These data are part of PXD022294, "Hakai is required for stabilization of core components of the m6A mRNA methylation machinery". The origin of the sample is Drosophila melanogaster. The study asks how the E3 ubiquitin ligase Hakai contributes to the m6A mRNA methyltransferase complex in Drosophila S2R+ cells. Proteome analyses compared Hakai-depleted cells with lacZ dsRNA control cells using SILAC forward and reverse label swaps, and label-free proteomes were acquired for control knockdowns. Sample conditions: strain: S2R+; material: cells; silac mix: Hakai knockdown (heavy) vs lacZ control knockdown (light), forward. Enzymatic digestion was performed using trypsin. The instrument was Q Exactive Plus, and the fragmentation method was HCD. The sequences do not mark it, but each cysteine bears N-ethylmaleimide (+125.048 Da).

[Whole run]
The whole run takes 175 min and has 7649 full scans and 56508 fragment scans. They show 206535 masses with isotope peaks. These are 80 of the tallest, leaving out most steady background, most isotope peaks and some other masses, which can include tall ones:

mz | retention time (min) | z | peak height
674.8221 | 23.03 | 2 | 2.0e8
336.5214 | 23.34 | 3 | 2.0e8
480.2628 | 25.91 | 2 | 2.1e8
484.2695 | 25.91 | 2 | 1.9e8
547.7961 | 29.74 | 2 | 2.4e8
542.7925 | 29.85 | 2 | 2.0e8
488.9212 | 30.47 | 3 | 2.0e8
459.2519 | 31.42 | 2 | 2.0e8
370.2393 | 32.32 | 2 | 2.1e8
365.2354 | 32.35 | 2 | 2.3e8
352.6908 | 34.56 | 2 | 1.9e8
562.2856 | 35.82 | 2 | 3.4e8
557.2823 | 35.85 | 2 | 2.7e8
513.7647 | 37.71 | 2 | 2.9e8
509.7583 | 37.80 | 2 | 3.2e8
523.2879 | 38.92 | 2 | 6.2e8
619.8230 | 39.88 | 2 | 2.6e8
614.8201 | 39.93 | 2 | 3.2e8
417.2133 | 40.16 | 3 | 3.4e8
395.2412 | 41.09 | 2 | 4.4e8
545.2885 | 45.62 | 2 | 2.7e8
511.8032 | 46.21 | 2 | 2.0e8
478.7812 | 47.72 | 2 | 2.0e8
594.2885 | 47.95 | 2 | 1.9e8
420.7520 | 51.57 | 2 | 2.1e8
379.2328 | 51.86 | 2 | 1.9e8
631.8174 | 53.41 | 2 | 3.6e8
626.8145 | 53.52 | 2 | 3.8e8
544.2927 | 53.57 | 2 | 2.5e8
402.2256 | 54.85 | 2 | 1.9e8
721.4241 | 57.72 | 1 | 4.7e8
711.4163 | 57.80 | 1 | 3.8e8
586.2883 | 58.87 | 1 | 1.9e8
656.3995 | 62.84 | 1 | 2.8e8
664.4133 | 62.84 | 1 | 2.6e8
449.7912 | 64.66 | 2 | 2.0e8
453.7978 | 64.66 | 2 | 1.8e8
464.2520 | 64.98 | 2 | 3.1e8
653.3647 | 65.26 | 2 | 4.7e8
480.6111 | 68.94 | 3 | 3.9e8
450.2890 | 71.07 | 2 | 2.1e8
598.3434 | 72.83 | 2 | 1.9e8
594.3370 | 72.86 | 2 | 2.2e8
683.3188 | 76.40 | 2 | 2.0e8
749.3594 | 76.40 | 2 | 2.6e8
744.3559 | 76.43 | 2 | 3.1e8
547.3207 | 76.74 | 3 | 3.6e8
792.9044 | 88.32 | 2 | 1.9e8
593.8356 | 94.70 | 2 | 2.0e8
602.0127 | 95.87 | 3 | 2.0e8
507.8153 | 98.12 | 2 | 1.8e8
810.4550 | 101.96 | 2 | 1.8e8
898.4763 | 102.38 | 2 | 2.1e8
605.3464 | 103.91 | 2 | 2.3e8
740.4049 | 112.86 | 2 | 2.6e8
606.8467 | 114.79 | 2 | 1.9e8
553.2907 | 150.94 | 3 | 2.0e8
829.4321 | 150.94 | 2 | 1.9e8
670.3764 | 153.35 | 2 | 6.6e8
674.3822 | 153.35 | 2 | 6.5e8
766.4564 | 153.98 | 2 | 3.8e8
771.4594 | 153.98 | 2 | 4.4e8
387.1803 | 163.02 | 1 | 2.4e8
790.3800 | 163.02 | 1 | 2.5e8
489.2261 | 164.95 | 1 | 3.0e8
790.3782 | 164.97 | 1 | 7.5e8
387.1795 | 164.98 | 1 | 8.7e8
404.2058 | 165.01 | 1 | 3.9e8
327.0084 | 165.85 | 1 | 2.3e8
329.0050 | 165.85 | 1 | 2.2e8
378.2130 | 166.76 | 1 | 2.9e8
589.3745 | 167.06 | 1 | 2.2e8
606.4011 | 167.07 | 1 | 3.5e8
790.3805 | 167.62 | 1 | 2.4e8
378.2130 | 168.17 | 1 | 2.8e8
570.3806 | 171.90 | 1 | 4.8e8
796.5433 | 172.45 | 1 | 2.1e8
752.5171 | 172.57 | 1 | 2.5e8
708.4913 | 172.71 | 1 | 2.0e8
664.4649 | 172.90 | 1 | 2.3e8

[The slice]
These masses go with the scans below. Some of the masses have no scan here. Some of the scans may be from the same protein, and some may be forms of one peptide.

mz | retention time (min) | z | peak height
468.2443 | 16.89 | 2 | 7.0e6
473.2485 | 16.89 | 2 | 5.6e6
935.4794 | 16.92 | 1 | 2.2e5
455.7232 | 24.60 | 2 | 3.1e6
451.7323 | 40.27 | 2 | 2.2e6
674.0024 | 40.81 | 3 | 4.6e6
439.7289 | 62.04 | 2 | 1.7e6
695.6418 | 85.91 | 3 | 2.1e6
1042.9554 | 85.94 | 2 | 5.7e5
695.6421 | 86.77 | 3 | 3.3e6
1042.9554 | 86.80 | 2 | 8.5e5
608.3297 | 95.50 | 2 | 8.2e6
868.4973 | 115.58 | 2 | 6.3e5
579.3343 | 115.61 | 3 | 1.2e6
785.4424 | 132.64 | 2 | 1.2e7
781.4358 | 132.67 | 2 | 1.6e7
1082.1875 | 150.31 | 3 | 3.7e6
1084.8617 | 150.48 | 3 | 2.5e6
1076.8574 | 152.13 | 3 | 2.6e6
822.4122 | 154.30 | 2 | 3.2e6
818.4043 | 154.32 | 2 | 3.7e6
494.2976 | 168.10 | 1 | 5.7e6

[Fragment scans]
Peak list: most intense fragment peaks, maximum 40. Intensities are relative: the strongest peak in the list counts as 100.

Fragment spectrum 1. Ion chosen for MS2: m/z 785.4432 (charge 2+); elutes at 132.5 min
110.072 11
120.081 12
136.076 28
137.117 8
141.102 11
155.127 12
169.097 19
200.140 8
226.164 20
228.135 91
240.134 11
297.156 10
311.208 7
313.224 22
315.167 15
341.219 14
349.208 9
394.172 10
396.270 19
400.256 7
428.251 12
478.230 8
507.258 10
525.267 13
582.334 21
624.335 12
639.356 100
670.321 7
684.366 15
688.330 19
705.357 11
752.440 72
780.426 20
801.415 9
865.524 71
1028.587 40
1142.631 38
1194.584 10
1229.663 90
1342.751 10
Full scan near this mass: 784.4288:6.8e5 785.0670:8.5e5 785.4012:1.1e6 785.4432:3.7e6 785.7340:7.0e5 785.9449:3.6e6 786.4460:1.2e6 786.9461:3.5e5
Explained peaks:
- 136.076: imm(Y)
- 137.117: y1-H2O
- 155.127: y1
- 200.140: a3
- 226.164: y2
- 228.135: b3
- 297.156: internal LSN-H2O
- 313.224: a4
- 315.167: internal LSN
- 341.219: b4
- 396.270: y4
- 400.256: a5
- 428.251: b5
- 478.230: internal LSNY
- 525.267: b6-NH3
- 582.334: y6
- 639.356: y7
- 688.330: b7-NH3
- 705.357: b7
- 752.440: y8
- 801.415: b8-NH3
- 865.524: y9
- 1028.587: y10
- 1142.631: y11
- 1229.663: y12
- 1342.751: y13
Candidate: GGLLSNYLLGGEGLAK[Label:13C(6)15N(2)]
Estimated probability: 99%
Other possibilities: none close
From: GTPase-GDP dissociation stimulator vimar (vimar, A1Z6S7)

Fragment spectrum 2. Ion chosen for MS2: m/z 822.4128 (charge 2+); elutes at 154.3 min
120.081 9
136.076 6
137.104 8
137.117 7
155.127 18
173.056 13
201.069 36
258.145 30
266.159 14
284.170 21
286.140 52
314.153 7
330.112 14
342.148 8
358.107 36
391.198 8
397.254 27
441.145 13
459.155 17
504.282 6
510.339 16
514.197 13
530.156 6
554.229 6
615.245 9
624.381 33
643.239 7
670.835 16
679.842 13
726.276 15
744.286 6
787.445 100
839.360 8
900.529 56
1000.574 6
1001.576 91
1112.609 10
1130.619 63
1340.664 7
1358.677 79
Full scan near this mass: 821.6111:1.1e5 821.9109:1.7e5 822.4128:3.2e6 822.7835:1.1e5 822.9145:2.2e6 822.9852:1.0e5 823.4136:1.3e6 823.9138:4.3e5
Explained peaks:
- 136.076: imm(Y)
- 137.117: y1-H2O
- 155.127: y1
- 173.056: b2
- 258.145: a3
- 266.159: y2-H2O
- 284.170: y2
- 286.140: b3
- 314.153: internal LC-CO
- 330.112: internal CE-CO
- 342.148: internal LC
- 358.107: internal CE
- 391.198: internal IYN
- 397.254: y3
- 441.145: internal CET-H2O
- 459.155: internal CET
- 504.282: internal IYNL
- 510.339: y4
- 514.197: b4
- 615.245: a5
- 624.381: y5
- 643.239: b5
- 670.835: y10-H2O 2+
- 679.842: y10 2+
- 726.276: b6-H2O
- 744.286: b6
- 787.445: y6
- 839.360: b7-H2O
- 900.529: y7
- 1001.576: y8
- 1112.609: y9-H2O
- 1130.619: y9
- 1340.664: y10-H2O
- 1358.677: y10
Candidate: DGLCETIYNLLEK[Label:13C(6)15N(2)]
Estimated probability: 99%
Other possibilities: none close
From: GTPase-GDP dissociation stimulator vimar (vimar, A1Z6S7)

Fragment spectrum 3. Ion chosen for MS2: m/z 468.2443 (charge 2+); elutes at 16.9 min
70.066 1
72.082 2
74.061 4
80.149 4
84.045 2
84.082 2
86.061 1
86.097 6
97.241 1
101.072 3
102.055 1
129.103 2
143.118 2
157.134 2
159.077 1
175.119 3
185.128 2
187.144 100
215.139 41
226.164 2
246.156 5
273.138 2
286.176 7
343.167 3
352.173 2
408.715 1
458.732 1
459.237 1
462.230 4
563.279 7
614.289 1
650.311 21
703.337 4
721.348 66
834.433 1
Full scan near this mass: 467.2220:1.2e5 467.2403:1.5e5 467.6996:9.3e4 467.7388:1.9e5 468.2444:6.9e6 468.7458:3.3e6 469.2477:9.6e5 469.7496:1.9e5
Explained peaks:
- 74.061: a1
- 84.045: imm(E-H2O)
- 86.097: imm(L/I)
- 102.055: imm(E)
- 157.134: internal LA-CO
- 159.077: internal AS
- 175.119: y1
- 185.128: internal LA
- 187.144: a2
- 215.139: b2
- 246.156: y2
- 273.138: y5-H2O 2+
- 286.176: b3
- 352.173: y7-H2O 2+
- 408.715: y8-H2O 2+
- 459.237: precursor-H2O 2+
- 462.230: y4
- 563.279: y5
- 650.311: y6
- 703.337: y7-H2O
- 721.348: y7
- 834.433: y8
Candidate: TLASTSEAR
Estimated probability: 99%
Other possibilities: none close
From: GTPase-GDP dissociation stimulator vimar (vimar, A1Z6S7)

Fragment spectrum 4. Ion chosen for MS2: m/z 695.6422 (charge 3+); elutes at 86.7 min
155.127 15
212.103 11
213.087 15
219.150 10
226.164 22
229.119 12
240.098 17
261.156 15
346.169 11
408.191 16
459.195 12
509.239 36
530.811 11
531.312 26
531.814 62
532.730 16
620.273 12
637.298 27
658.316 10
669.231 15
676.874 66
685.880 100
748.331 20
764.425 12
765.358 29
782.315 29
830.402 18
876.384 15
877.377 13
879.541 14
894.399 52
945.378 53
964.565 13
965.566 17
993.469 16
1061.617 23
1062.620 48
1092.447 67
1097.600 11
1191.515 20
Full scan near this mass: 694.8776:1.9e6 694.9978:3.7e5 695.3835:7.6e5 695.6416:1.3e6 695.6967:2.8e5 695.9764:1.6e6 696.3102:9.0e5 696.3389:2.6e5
Explained peaks:
- 229.119: internal VE
- 261.156: y2
- 408.191: y3
- 509.239: y4
- 620.273: y5-NH3
- 637.298: y5
- 669.231: b5
- 748.331: y6-NH3
- 765.358: y6
- 782.315: b6
- 830.402: y7-CH4SO
- 876.384: y7-H2O
- 877.377: y7-NH3
- 894.399: y7
- 945.378: b7
- 993.469: y8
- 1092.447: b8
- 1191.515: b9
Candidate: TDSHCIYFVEQQTM[Oxidation]NK
Estimated probability: 99%
Other possibilities: none close
From: GTPase-GDP dissociation stimulator vimar (vimar, A1Z6S7)

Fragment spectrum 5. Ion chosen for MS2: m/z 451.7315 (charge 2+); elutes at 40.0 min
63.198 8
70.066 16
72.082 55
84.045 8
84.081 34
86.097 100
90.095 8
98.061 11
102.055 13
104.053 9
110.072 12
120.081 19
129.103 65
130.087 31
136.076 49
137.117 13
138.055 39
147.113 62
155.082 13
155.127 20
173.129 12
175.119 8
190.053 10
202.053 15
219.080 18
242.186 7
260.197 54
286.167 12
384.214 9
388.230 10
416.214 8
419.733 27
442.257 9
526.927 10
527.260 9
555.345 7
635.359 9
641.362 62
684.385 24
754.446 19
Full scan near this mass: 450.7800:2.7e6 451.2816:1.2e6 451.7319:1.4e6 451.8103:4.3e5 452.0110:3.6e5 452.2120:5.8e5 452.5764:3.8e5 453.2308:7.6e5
Explained peaks:
- 72.082: imm(V)
- 84.045: imm(E-H2O)
- 86.097: imm(L/I)
- 102.055: imm(E)
- 104.053: imm(M)
- 137.117: y1-H2O
- 155.082: b2-CH4SO
- 155.127: y1
- 219.080: b2
- 286.167: y2
- 384.214: y7-CH4SO 2+
- 416.214: y7 2+
- 419.733: precursor-CH4SO 2+
- 442.257: y4
- 555.345: y5
- 684.385: y6
Candidate: AM[Oxidation]ELGVMK[Label:13C(6)15N(2)]
Estimated probability: 90%
Other possibilities: none close
From: GTPase-GDP dissociation stimulator vimar (vimar, A1Z6S7)

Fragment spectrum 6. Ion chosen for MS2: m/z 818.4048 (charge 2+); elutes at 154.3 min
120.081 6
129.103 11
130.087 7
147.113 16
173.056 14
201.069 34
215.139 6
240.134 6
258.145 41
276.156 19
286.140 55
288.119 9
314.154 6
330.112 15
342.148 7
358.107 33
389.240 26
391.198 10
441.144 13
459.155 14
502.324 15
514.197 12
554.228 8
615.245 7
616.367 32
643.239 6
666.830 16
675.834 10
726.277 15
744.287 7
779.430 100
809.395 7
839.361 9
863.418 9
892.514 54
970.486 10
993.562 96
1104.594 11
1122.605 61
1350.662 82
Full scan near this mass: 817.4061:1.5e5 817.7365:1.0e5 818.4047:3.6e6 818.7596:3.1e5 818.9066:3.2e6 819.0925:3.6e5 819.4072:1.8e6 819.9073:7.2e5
Against scan 2, this peptide measures about 8.02 Da lighter. The peaks in common include that scan's b2, b3, b4, b5 and b6. Shifted by that mass: scan 2's y1 to 147.113, y2 to 276.156, y3 to 389.240, y4 to 502.324, y5 to 616.367.
Explained peaks:
- 129.103: y1-H2O
- 130.087: y1-NH3
- 147.113: y1
- 173.056: b2
- 215.139: internal TI
- 258.145: a3
- 276.156: y2
- 286.140: b3
- 314.154: internal LC-CO
- 330.112: internal CE-CO
- 342.148: internal LC
- 358.107: internal CE
- 389.240: y3
- 391.198: internal IYN
- 441.144: internal CET-H2O
- 459.155: internal CET
- 502.324: y4
- 514.197: b4
- 615.245: a5
- 616.367: y5
- 643.239: b5
- 666.830: y10-H2O 2+
- 675.834: y10 2+
- 726.277: b6-H2O
- 744.287: b6
- 779.430: y6
- 809.395: precursor-H2O 2+
- 839.361: b7-H2O
- 892.514: y7
- 993.562: y8
- 1104.594: y9-H2O
- 1122.605: y9
- 1350.662: y10
Candidate: DGLCETIYNLLEK
Estimated probability: 99%
Other possibilities: none close
From: GTPase-GDP dissociation stimulator vimar (vimar, A1Z6S7)

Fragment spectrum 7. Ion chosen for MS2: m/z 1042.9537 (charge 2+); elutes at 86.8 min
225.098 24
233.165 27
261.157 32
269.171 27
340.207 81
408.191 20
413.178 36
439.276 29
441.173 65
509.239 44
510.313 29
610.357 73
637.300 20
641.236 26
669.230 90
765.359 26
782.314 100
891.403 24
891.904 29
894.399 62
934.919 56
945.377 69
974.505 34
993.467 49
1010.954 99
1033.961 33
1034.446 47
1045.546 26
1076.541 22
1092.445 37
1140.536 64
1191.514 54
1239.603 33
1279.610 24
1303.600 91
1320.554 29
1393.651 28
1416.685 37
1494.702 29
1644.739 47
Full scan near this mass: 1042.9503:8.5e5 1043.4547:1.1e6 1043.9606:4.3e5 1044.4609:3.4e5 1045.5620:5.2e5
The same neutral mass as scan 4, at another charge and at about the same time. Recurring here: that scan's b9, y2, y3, y4, y5, y6, y7 and y8.
Explained peaks:
- 225.098: internal SH
- 261.157: y2
- 408.191: y3
- 413.178: a4
- 441.173: b4
- 509.239: y4
- 637.300: y5
- 641.236: a5
- 669.230: b5
- 765.359: y6
- 782.314: b6
- 891.403: y13 2+
- 891.904: y13 2+ isotope
- 894.399: y7
- 934.919: y14 2+
- 945.377: b7
- 993.467: y8
- 1010.954: precursor-CH4SO 2+
- 1033.961: precursor-H2O 2+
- 1034.446: precursor-NH3 2+
- 1076.541: y9-CH4SO
- 1092.445: b8
- 1140.536: y9
- 1191.514: b9
- 1239.603: y10-CH4SO
- 1303.600: y10
- 1320.554: b10
- 1416.685: y11
- 1644.739: y12
Candidate: TDSHCIYFVEQQTM[Oxidation]NK
Estimated probability: 90%
Other possibilities: none close
From: GTPase-GDP dissociation stimulator vimar (vimar, A1Z6S7)

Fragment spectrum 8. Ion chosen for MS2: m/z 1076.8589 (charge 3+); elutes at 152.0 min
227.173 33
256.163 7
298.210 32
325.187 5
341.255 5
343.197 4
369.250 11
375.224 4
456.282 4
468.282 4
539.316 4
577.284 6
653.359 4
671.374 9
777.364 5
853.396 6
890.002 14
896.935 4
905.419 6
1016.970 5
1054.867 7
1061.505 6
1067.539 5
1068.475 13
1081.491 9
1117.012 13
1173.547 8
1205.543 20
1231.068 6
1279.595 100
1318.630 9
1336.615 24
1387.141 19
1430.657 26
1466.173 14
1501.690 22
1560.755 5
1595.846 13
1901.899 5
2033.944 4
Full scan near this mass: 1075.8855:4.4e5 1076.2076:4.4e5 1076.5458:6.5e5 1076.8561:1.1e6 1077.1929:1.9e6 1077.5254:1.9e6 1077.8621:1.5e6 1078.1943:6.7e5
Explained peaks:
- 227.173: b2
- 298.210: b3
- 341.255: a4
- 343.197: internal LAAS
- 369.250: b4
- 375.224: y3
- 456.282: b5
- 539.316: b6-H2O
- 577.284: y5
- 653.359: b7-H2O
- 671.374: b7
- 777.364: y7
- 905.419: y8
- 1016.970: y16 2+
- 1081.491: y17 2+
- 1117.012: y18 2+
- 1173.547: y19 2+
- 1205.543: y10
- 1231.068: y20 2+
- 1279.595: y21 2+
- 1318.630: y11
- 1336.615: y22 2+
- 1387.141: y23 2+
- 1430.657: y24 2+
- 1466.173: y25 2+
- 1501.690: y26 2+
- 1560.755: y13
- 1901.899: y15
Candidate: ILAASTNPDLAEMCLELLHYQAESDEVK
Estimated probability: 99%
Other possibilities: none close
From: GTPase-GDP dissociation stimulator vimar (vimar, A1Z6S7)

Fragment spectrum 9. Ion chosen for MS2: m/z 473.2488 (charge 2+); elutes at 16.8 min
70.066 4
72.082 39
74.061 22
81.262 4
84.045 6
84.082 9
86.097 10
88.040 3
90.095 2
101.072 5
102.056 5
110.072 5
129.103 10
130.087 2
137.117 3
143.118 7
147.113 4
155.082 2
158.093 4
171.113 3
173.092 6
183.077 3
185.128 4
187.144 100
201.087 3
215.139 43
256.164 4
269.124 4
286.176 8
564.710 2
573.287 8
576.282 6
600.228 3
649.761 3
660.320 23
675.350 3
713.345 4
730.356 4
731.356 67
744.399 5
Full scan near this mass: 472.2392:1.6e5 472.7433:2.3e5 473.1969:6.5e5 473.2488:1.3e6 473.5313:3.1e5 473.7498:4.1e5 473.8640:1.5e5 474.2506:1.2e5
Relative to scan 3, the neutral mass is about 10.01 Da heavier. Recurring here: scan 3's b2 and b3. Moved by the same mass: that scan's y1 to 185.128, y2 to 256.164, y5 to 573.287, y6 to 660.320, y7 to 731.356.
Explained peaks:
- 74.061: a1
- 84.045: imm(E-H2O)
- 86.097: imm(L/I)
- 102.056: imm(E)
- 173.092: internal EA-CO
- 183.077: internal EA-H2O
- 185.128: y1
- 187.144: a2
- 201.087: internal EA
- 215.139: b2
- 256.164: y2
- 286.176: b3
- 573.287: y5
- 660.320: y6
- 713.345: y7-H2O
- 731.356: y7
Candidate: TLASTSEAR[Label:13C(6)15N(4)]
Estimated probability: 99%
Other possibilities: none close
From: GTPase-GDP dissociation stimulator vimar (vimar, A1Z6S7)

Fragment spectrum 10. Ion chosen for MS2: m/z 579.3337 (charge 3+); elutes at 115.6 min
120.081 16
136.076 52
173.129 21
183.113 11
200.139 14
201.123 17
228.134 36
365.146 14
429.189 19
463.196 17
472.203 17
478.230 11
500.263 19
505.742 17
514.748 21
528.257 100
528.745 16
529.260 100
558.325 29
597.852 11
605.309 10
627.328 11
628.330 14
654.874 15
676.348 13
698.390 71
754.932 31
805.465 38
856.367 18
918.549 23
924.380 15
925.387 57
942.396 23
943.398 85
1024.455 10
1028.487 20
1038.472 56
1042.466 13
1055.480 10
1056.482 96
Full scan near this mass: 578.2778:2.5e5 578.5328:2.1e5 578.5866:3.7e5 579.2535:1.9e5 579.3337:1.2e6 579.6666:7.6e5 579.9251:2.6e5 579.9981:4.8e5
Compared with scan 1, this peptide measures about 166.11 Da heavier. Shared peaks include that scan's b3. Moved by the same mass: that scan's y7 to 805.465 (y8 here), y8 to 918.549 (y9 here).
Explained peaks:
- 136.076: imm(Y)
- 200.139: a3
- 228.134: b3
- 365.146: internal SNY
- 478.230: internal LSNY
- 597.852: y11 2+
- 654.874: y12 2+
- 698.390: y13 2+
- 754.932: y14 2+
- 805.465: y8
- 918.549: y9
Candidate: GGLLSNYLLGGEGLAK[Label:13C(6)15N(2)]R[Label:13C(6)15N(4)]
Estimated probability: 90%
Other possibilities: none close
From: GTPase-GDP dissociation stimulator vimar (vimar, A1Z6S7)

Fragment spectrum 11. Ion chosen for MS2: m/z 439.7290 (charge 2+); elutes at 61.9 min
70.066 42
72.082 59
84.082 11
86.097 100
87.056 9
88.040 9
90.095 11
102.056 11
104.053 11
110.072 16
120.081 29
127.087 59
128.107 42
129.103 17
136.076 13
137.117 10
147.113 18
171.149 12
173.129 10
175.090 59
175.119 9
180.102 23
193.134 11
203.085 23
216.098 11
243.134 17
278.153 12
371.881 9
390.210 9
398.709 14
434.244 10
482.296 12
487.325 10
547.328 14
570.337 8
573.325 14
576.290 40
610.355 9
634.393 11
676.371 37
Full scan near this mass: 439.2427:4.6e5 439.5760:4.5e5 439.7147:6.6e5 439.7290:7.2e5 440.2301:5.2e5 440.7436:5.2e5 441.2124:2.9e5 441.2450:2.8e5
Explained peaks:
- 72.082: imm(V)
- 84.082: imm(K-NH3)
- 86.097: imm(L/I)
- 102.056: imm(E)
- 104.053: imm(M)
- 129.103: y1-H2O
- 147.113: y1
- 175.090: a2
- 203.085: b2
- 243.134: internal EL
- 278.153: y2
- 434.244: y4
- 547.328: y5
- 676.371: y6
Candidate: AMELGVMK
Estimated probability: 99%
Other possibilities: none close
From: GTPase-GDP dissociation stimulator vimar (vimar, A1Z6S7)

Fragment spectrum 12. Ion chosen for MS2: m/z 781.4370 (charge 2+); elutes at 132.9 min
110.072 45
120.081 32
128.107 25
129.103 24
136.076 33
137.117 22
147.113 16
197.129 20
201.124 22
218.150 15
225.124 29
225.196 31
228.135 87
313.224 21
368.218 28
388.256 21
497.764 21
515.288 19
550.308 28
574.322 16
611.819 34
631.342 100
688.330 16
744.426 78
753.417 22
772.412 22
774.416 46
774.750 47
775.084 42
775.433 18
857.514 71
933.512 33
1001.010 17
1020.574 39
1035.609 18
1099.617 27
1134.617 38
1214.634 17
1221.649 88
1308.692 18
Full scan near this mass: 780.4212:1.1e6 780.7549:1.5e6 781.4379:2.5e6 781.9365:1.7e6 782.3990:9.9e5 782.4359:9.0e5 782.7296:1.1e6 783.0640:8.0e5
Against scan 1, the neutral mass is about 8.01 Da lighter. The peaks in common include scan 1's b3. Moved by the same mass: that scan's y1 to 147.113, y2 to 218.150, y4 to 388.256, y6 to 574.322, y7 to 631.342.
Explained peaks:
- 129.103: y1-H2O
- 136.076: imm(Y)
- 147.113: y1
- 201.124: y2-NH3
- 218.150: y2
- 228.135: b3
- 313.224: y3-H2O
- 388.256: y4
- 574.322: y6
- 631.342: y7
- 688.330: b7-NH3
- 744.426: y8
- 857.514: y9
- 1020.574: y10
- 1134.617: y11
- 1221.649: y12
Candidate: GGLLSNYLLGGEGLAK
Estimated probability: 99%
Other possibilities: none close
From: GTPase-GDP dissociation stimulator vimar (vimar, A1Z6S7)

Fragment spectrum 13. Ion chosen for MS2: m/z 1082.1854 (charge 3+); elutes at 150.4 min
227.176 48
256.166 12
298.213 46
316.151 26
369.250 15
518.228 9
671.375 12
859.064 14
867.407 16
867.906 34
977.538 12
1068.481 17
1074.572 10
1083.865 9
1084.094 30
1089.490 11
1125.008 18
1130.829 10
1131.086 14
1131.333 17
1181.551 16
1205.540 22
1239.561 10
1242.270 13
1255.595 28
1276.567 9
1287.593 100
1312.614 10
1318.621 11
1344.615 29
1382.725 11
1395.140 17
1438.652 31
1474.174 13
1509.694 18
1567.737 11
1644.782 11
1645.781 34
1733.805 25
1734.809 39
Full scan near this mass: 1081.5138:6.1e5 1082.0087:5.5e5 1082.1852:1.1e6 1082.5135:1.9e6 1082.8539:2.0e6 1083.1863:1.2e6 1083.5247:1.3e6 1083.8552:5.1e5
Compared with scan 8, this peptide measures about 15.98 Da heavier. The peaks in common include scan 8's b2, b3, b4, b7, y10 and y11. Shifted by that mass, divided by the ion's charge: that scan's y17 2+ to 1089.490, y18 2+ to 1125.008, y19 2+ to 1181.551, y21 2+ to 1287.593, y22 2+ to 1344.615.
Explained peaks:
- 227.176: b2
- 256.166: internal LAA
- 298.213: b3
- 369.250: b4
- 671.375: b7
- 1068.481: y9
- 1089.490: y17 2+
- 1125.008: y18 2+
- 1181.551: y19 2+
- 1205.540: y10
- 1255.595: y21-CH4SO 2+
- 1287.593: y21 2+
- 1312.614: y22-CH4SO 2+
- 1318.621: y11
- 1344.615: y22 2+
- 1395.140: y23 2+
- 1438.652: y24 2+
- 1474.174: y25 2+
- 1509.694: y26 2+
Candidate: ILAASTNPDLAEM[Oxidation]CLELLHYQAESDEVK
Estimated probability: 90%
Other possibilities: none close
From: GTPase-GDP dissociation stimulator vimar (vimar, A1Z6S7)

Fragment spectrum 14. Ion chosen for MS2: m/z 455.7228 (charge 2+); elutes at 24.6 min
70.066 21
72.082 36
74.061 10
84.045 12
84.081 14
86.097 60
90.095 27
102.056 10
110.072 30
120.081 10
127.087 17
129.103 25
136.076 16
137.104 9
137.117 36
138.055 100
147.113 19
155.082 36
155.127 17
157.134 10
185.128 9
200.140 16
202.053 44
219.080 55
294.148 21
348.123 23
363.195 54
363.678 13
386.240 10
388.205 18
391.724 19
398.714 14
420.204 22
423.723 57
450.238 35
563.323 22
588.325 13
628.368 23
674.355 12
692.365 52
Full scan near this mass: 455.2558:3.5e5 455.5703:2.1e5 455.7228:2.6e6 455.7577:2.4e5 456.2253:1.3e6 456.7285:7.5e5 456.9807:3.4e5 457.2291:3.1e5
Relative to scan 5, the neutral mass is about 7.98 Da heavier. Shared peaks include that scan's b2. Moved by the same mass, divided by the ion's charge: that scan's y2 to 294.148, y4 to 450.238, y5 to 563.323, y6 to 692.365, y7 2+ to 420.204.
Explained peaks:
- 72.082: imm(V)
- 84.045: imm(E-H2O)
- 84.081: imm(K-NH3)
- 86.097: imm(L/I)
- 102.056: imm(E)
- 129.103: y1-H2O
- 147.113: y1
- 155.082: b2-CH4SO
- 219.080: b2
- 294.148: y2
- 348.123: b3
- 386.240: y4-CH4SO
- 388.205: y7-CH4SO 2+
- 420.204: y7 2+
- 423.723: precursor-CH4SO 2+
- 450.238: y4
- 563.323: y5
- 628.368: y6-CH4SO
- 674.355: y6-H2O
- 692.365: y6
Candidate: AM[Oxidation]ELGVM[Oxidation]K
Estimated probability: 99%
Other possibilities: none close
From: GTPase-GDP dissociation stimulator vimar (vimar, A1Z6S7)

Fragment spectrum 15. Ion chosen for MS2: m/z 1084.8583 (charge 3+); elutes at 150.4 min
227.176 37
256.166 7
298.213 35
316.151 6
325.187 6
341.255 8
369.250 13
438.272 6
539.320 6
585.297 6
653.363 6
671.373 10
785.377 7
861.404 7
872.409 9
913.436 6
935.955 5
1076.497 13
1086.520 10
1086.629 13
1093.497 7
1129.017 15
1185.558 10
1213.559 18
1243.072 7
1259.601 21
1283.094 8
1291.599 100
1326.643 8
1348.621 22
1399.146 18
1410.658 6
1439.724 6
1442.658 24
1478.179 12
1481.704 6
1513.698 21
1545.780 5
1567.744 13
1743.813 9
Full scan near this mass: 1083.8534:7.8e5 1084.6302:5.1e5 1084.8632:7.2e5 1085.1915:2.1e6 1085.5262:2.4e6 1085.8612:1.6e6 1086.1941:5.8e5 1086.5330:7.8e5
Against scan 13, this peptide measures about 8.02 Da heavier. Recurring here: that scan's b2, b3, b4 and b7. Moved by the same mass, divided by the ion's charge: scan 13's y9 to 1076.497, y10 to 1213.559, y11 to 1326.643, y17 2+ to 1093.497, y18 2+ to 1129.017.
Explained peaks:
- 227.176: b2
- 256.166: internal LAA
- 298.213: b3
- 341.255: a4
- 369.250: b4
- 438.272: b5-H2O
- 539.320: b6-H2O
- 585.297: y5
- 653.363: b7-H2O
- 671.373: b7
- 785.377: y7
- 913.436: y8
- 1076.497: y9
- 1093.497: y17 2+
- 1129.017: y18 2+
- 1185.558: y19 2+
- 1213.559: y10
- 1243.072: y20 2+
- 1259.601: y21-CH4SO 2+
- 1283.094: y21-NH3 2+
- 1291.599: y21 2+
- 1326.643: y11
- 1348.621: y22 2+
- 1399.146: y23 2+
- 1410.658: y24-CH4SO 2+
- 1439.724: y12
- 1442.658: y24 2+
- 1478.179: y25 2+
- 1481.704: y26-CH4SO 2+
- 1513.698: y26 2+
Candidate: ILAASTNPDLAEM[Oxidation]CLELLHYQAESDEVK[Label:13C(6)15N(2)]
Estimated probability: 99%
Other possibilities: none close
From: GTPase-GDP dissociation stimulator vimar (vimar, A1Z6S7)

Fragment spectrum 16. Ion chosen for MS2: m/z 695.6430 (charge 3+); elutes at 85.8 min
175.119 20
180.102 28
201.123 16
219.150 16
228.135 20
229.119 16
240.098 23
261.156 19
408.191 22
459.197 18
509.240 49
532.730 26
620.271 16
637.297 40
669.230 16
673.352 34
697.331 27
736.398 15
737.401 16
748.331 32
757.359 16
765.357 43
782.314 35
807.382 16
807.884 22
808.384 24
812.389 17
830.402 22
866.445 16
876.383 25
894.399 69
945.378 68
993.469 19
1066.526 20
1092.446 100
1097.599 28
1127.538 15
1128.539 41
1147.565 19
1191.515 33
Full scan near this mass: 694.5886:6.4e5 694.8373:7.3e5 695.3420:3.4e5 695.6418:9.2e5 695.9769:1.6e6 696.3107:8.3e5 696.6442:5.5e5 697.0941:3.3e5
The same precursor as scan 4. The peaks in common include scan 4's b9, y2, y3, y4, y5, y6, y7 and y8.
Explained peaks:
- 201.123: internal VE-CO
- 229.119: internal VE
- 261.156: y2
- 408.191: y3
- 509.240: y4
- 620.271: y5-NH3
- 637.297: y5
- 669.230: b5
- 748.331: y6-NH3
- 765.357: y6
- 782.314: b6
- 830.402: y7-CH4SO
- 876.383: y7-H2O
- 894.399: y7
- 945.378: b7
- 993.469: y8
- 1092.446: b8
- 1191.515: b9
Candidate: TDSHCIYFVEQQTM[Oxidation]NK
Estimated probability: 99%
Other possibilities: none close
From: GTPase-GDP dissociation stimulator vimar (vimar, A1Z6S7)

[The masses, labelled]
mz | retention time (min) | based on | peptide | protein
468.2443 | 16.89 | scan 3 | TLASTSEAR | vimar
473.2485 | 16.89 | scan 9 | TLASTSEAR[Label:13C(6)15N(4)] | vimar
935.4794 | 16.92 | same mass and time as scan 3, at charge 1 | TLASTSEAR | vimar
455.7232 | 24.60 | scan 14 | AM[Oxidation]ELGVM[Oxidation]K | vimar
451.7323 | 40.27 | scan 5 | AM[Oxidation]ELGVMK[Label:13C(6)15N(2)] | vimar
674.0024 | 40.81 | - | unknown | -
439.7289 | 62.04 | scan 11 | AMELGVMK | vimar
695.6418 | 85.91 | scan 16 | TDSHCIYFVEQQTM[Oxidation]NK | vimar
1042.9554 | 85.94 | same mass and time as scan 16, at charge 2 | TDSHCIYFVEQQTM[Oxidation]NK | vimar
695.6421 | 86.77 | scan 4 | TDSHCIYFVEQQTM[Oxidation]NK | vimar
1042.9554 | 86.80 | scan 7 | TDSHCIYFVEQQTM[Oxidation]NK | vimar
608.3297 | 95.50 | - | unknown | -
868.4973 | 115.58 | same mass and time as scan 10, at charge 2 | GGLLSNYLLGGEGLAK[Label:13C(6)15N(2)]R[Label:13C(6)15N(4)] | vimar
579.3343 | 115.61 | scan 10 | GGLLSNYLLGGEGLAK[Label:13C(6)15N(2)]R[Label:13C(6)15N(4)] | vimar
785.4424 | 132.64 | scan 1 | GGLLSNYLLGGEGLAK[Label:13C(6)15N(2)] | vimar
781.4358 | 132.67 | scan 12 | GGLLSNYLLGGEGLAK | vimar
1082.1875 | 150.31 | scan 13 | ILAASTNPDLAEM[Oxidation]CLELLHYQAESDEVK | vimar
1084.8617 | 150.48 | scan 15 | ILAASTNPDLAEM[Oxidation]CLELLHYQAESDEVK[Label:13C(6)15N(2)] | vimar
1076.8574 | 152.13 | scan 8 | ILAASTNPDLAEMCLELLHYQAESDEVK | vimar
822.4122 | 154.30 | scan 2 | DGLCETIYNLLEK[Label:13C(6)15N(2)] | vimar
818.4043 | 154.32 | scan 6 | DGLCETIYNLLEK | vimar
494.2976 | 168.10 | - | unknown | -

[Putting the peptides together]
- Scans 1, 2, 3, 4, 5, 6, 7, 8, 9, 10, 11, 12, 13, 14, 15 and 16: 7 peptides of GTPase-GDP dissociation stimulator vimar (vimar, A1Z6S7). These scans cover residues 159-183, 233-260, 266-278, 281-289 and 346-361 of its 635 residues.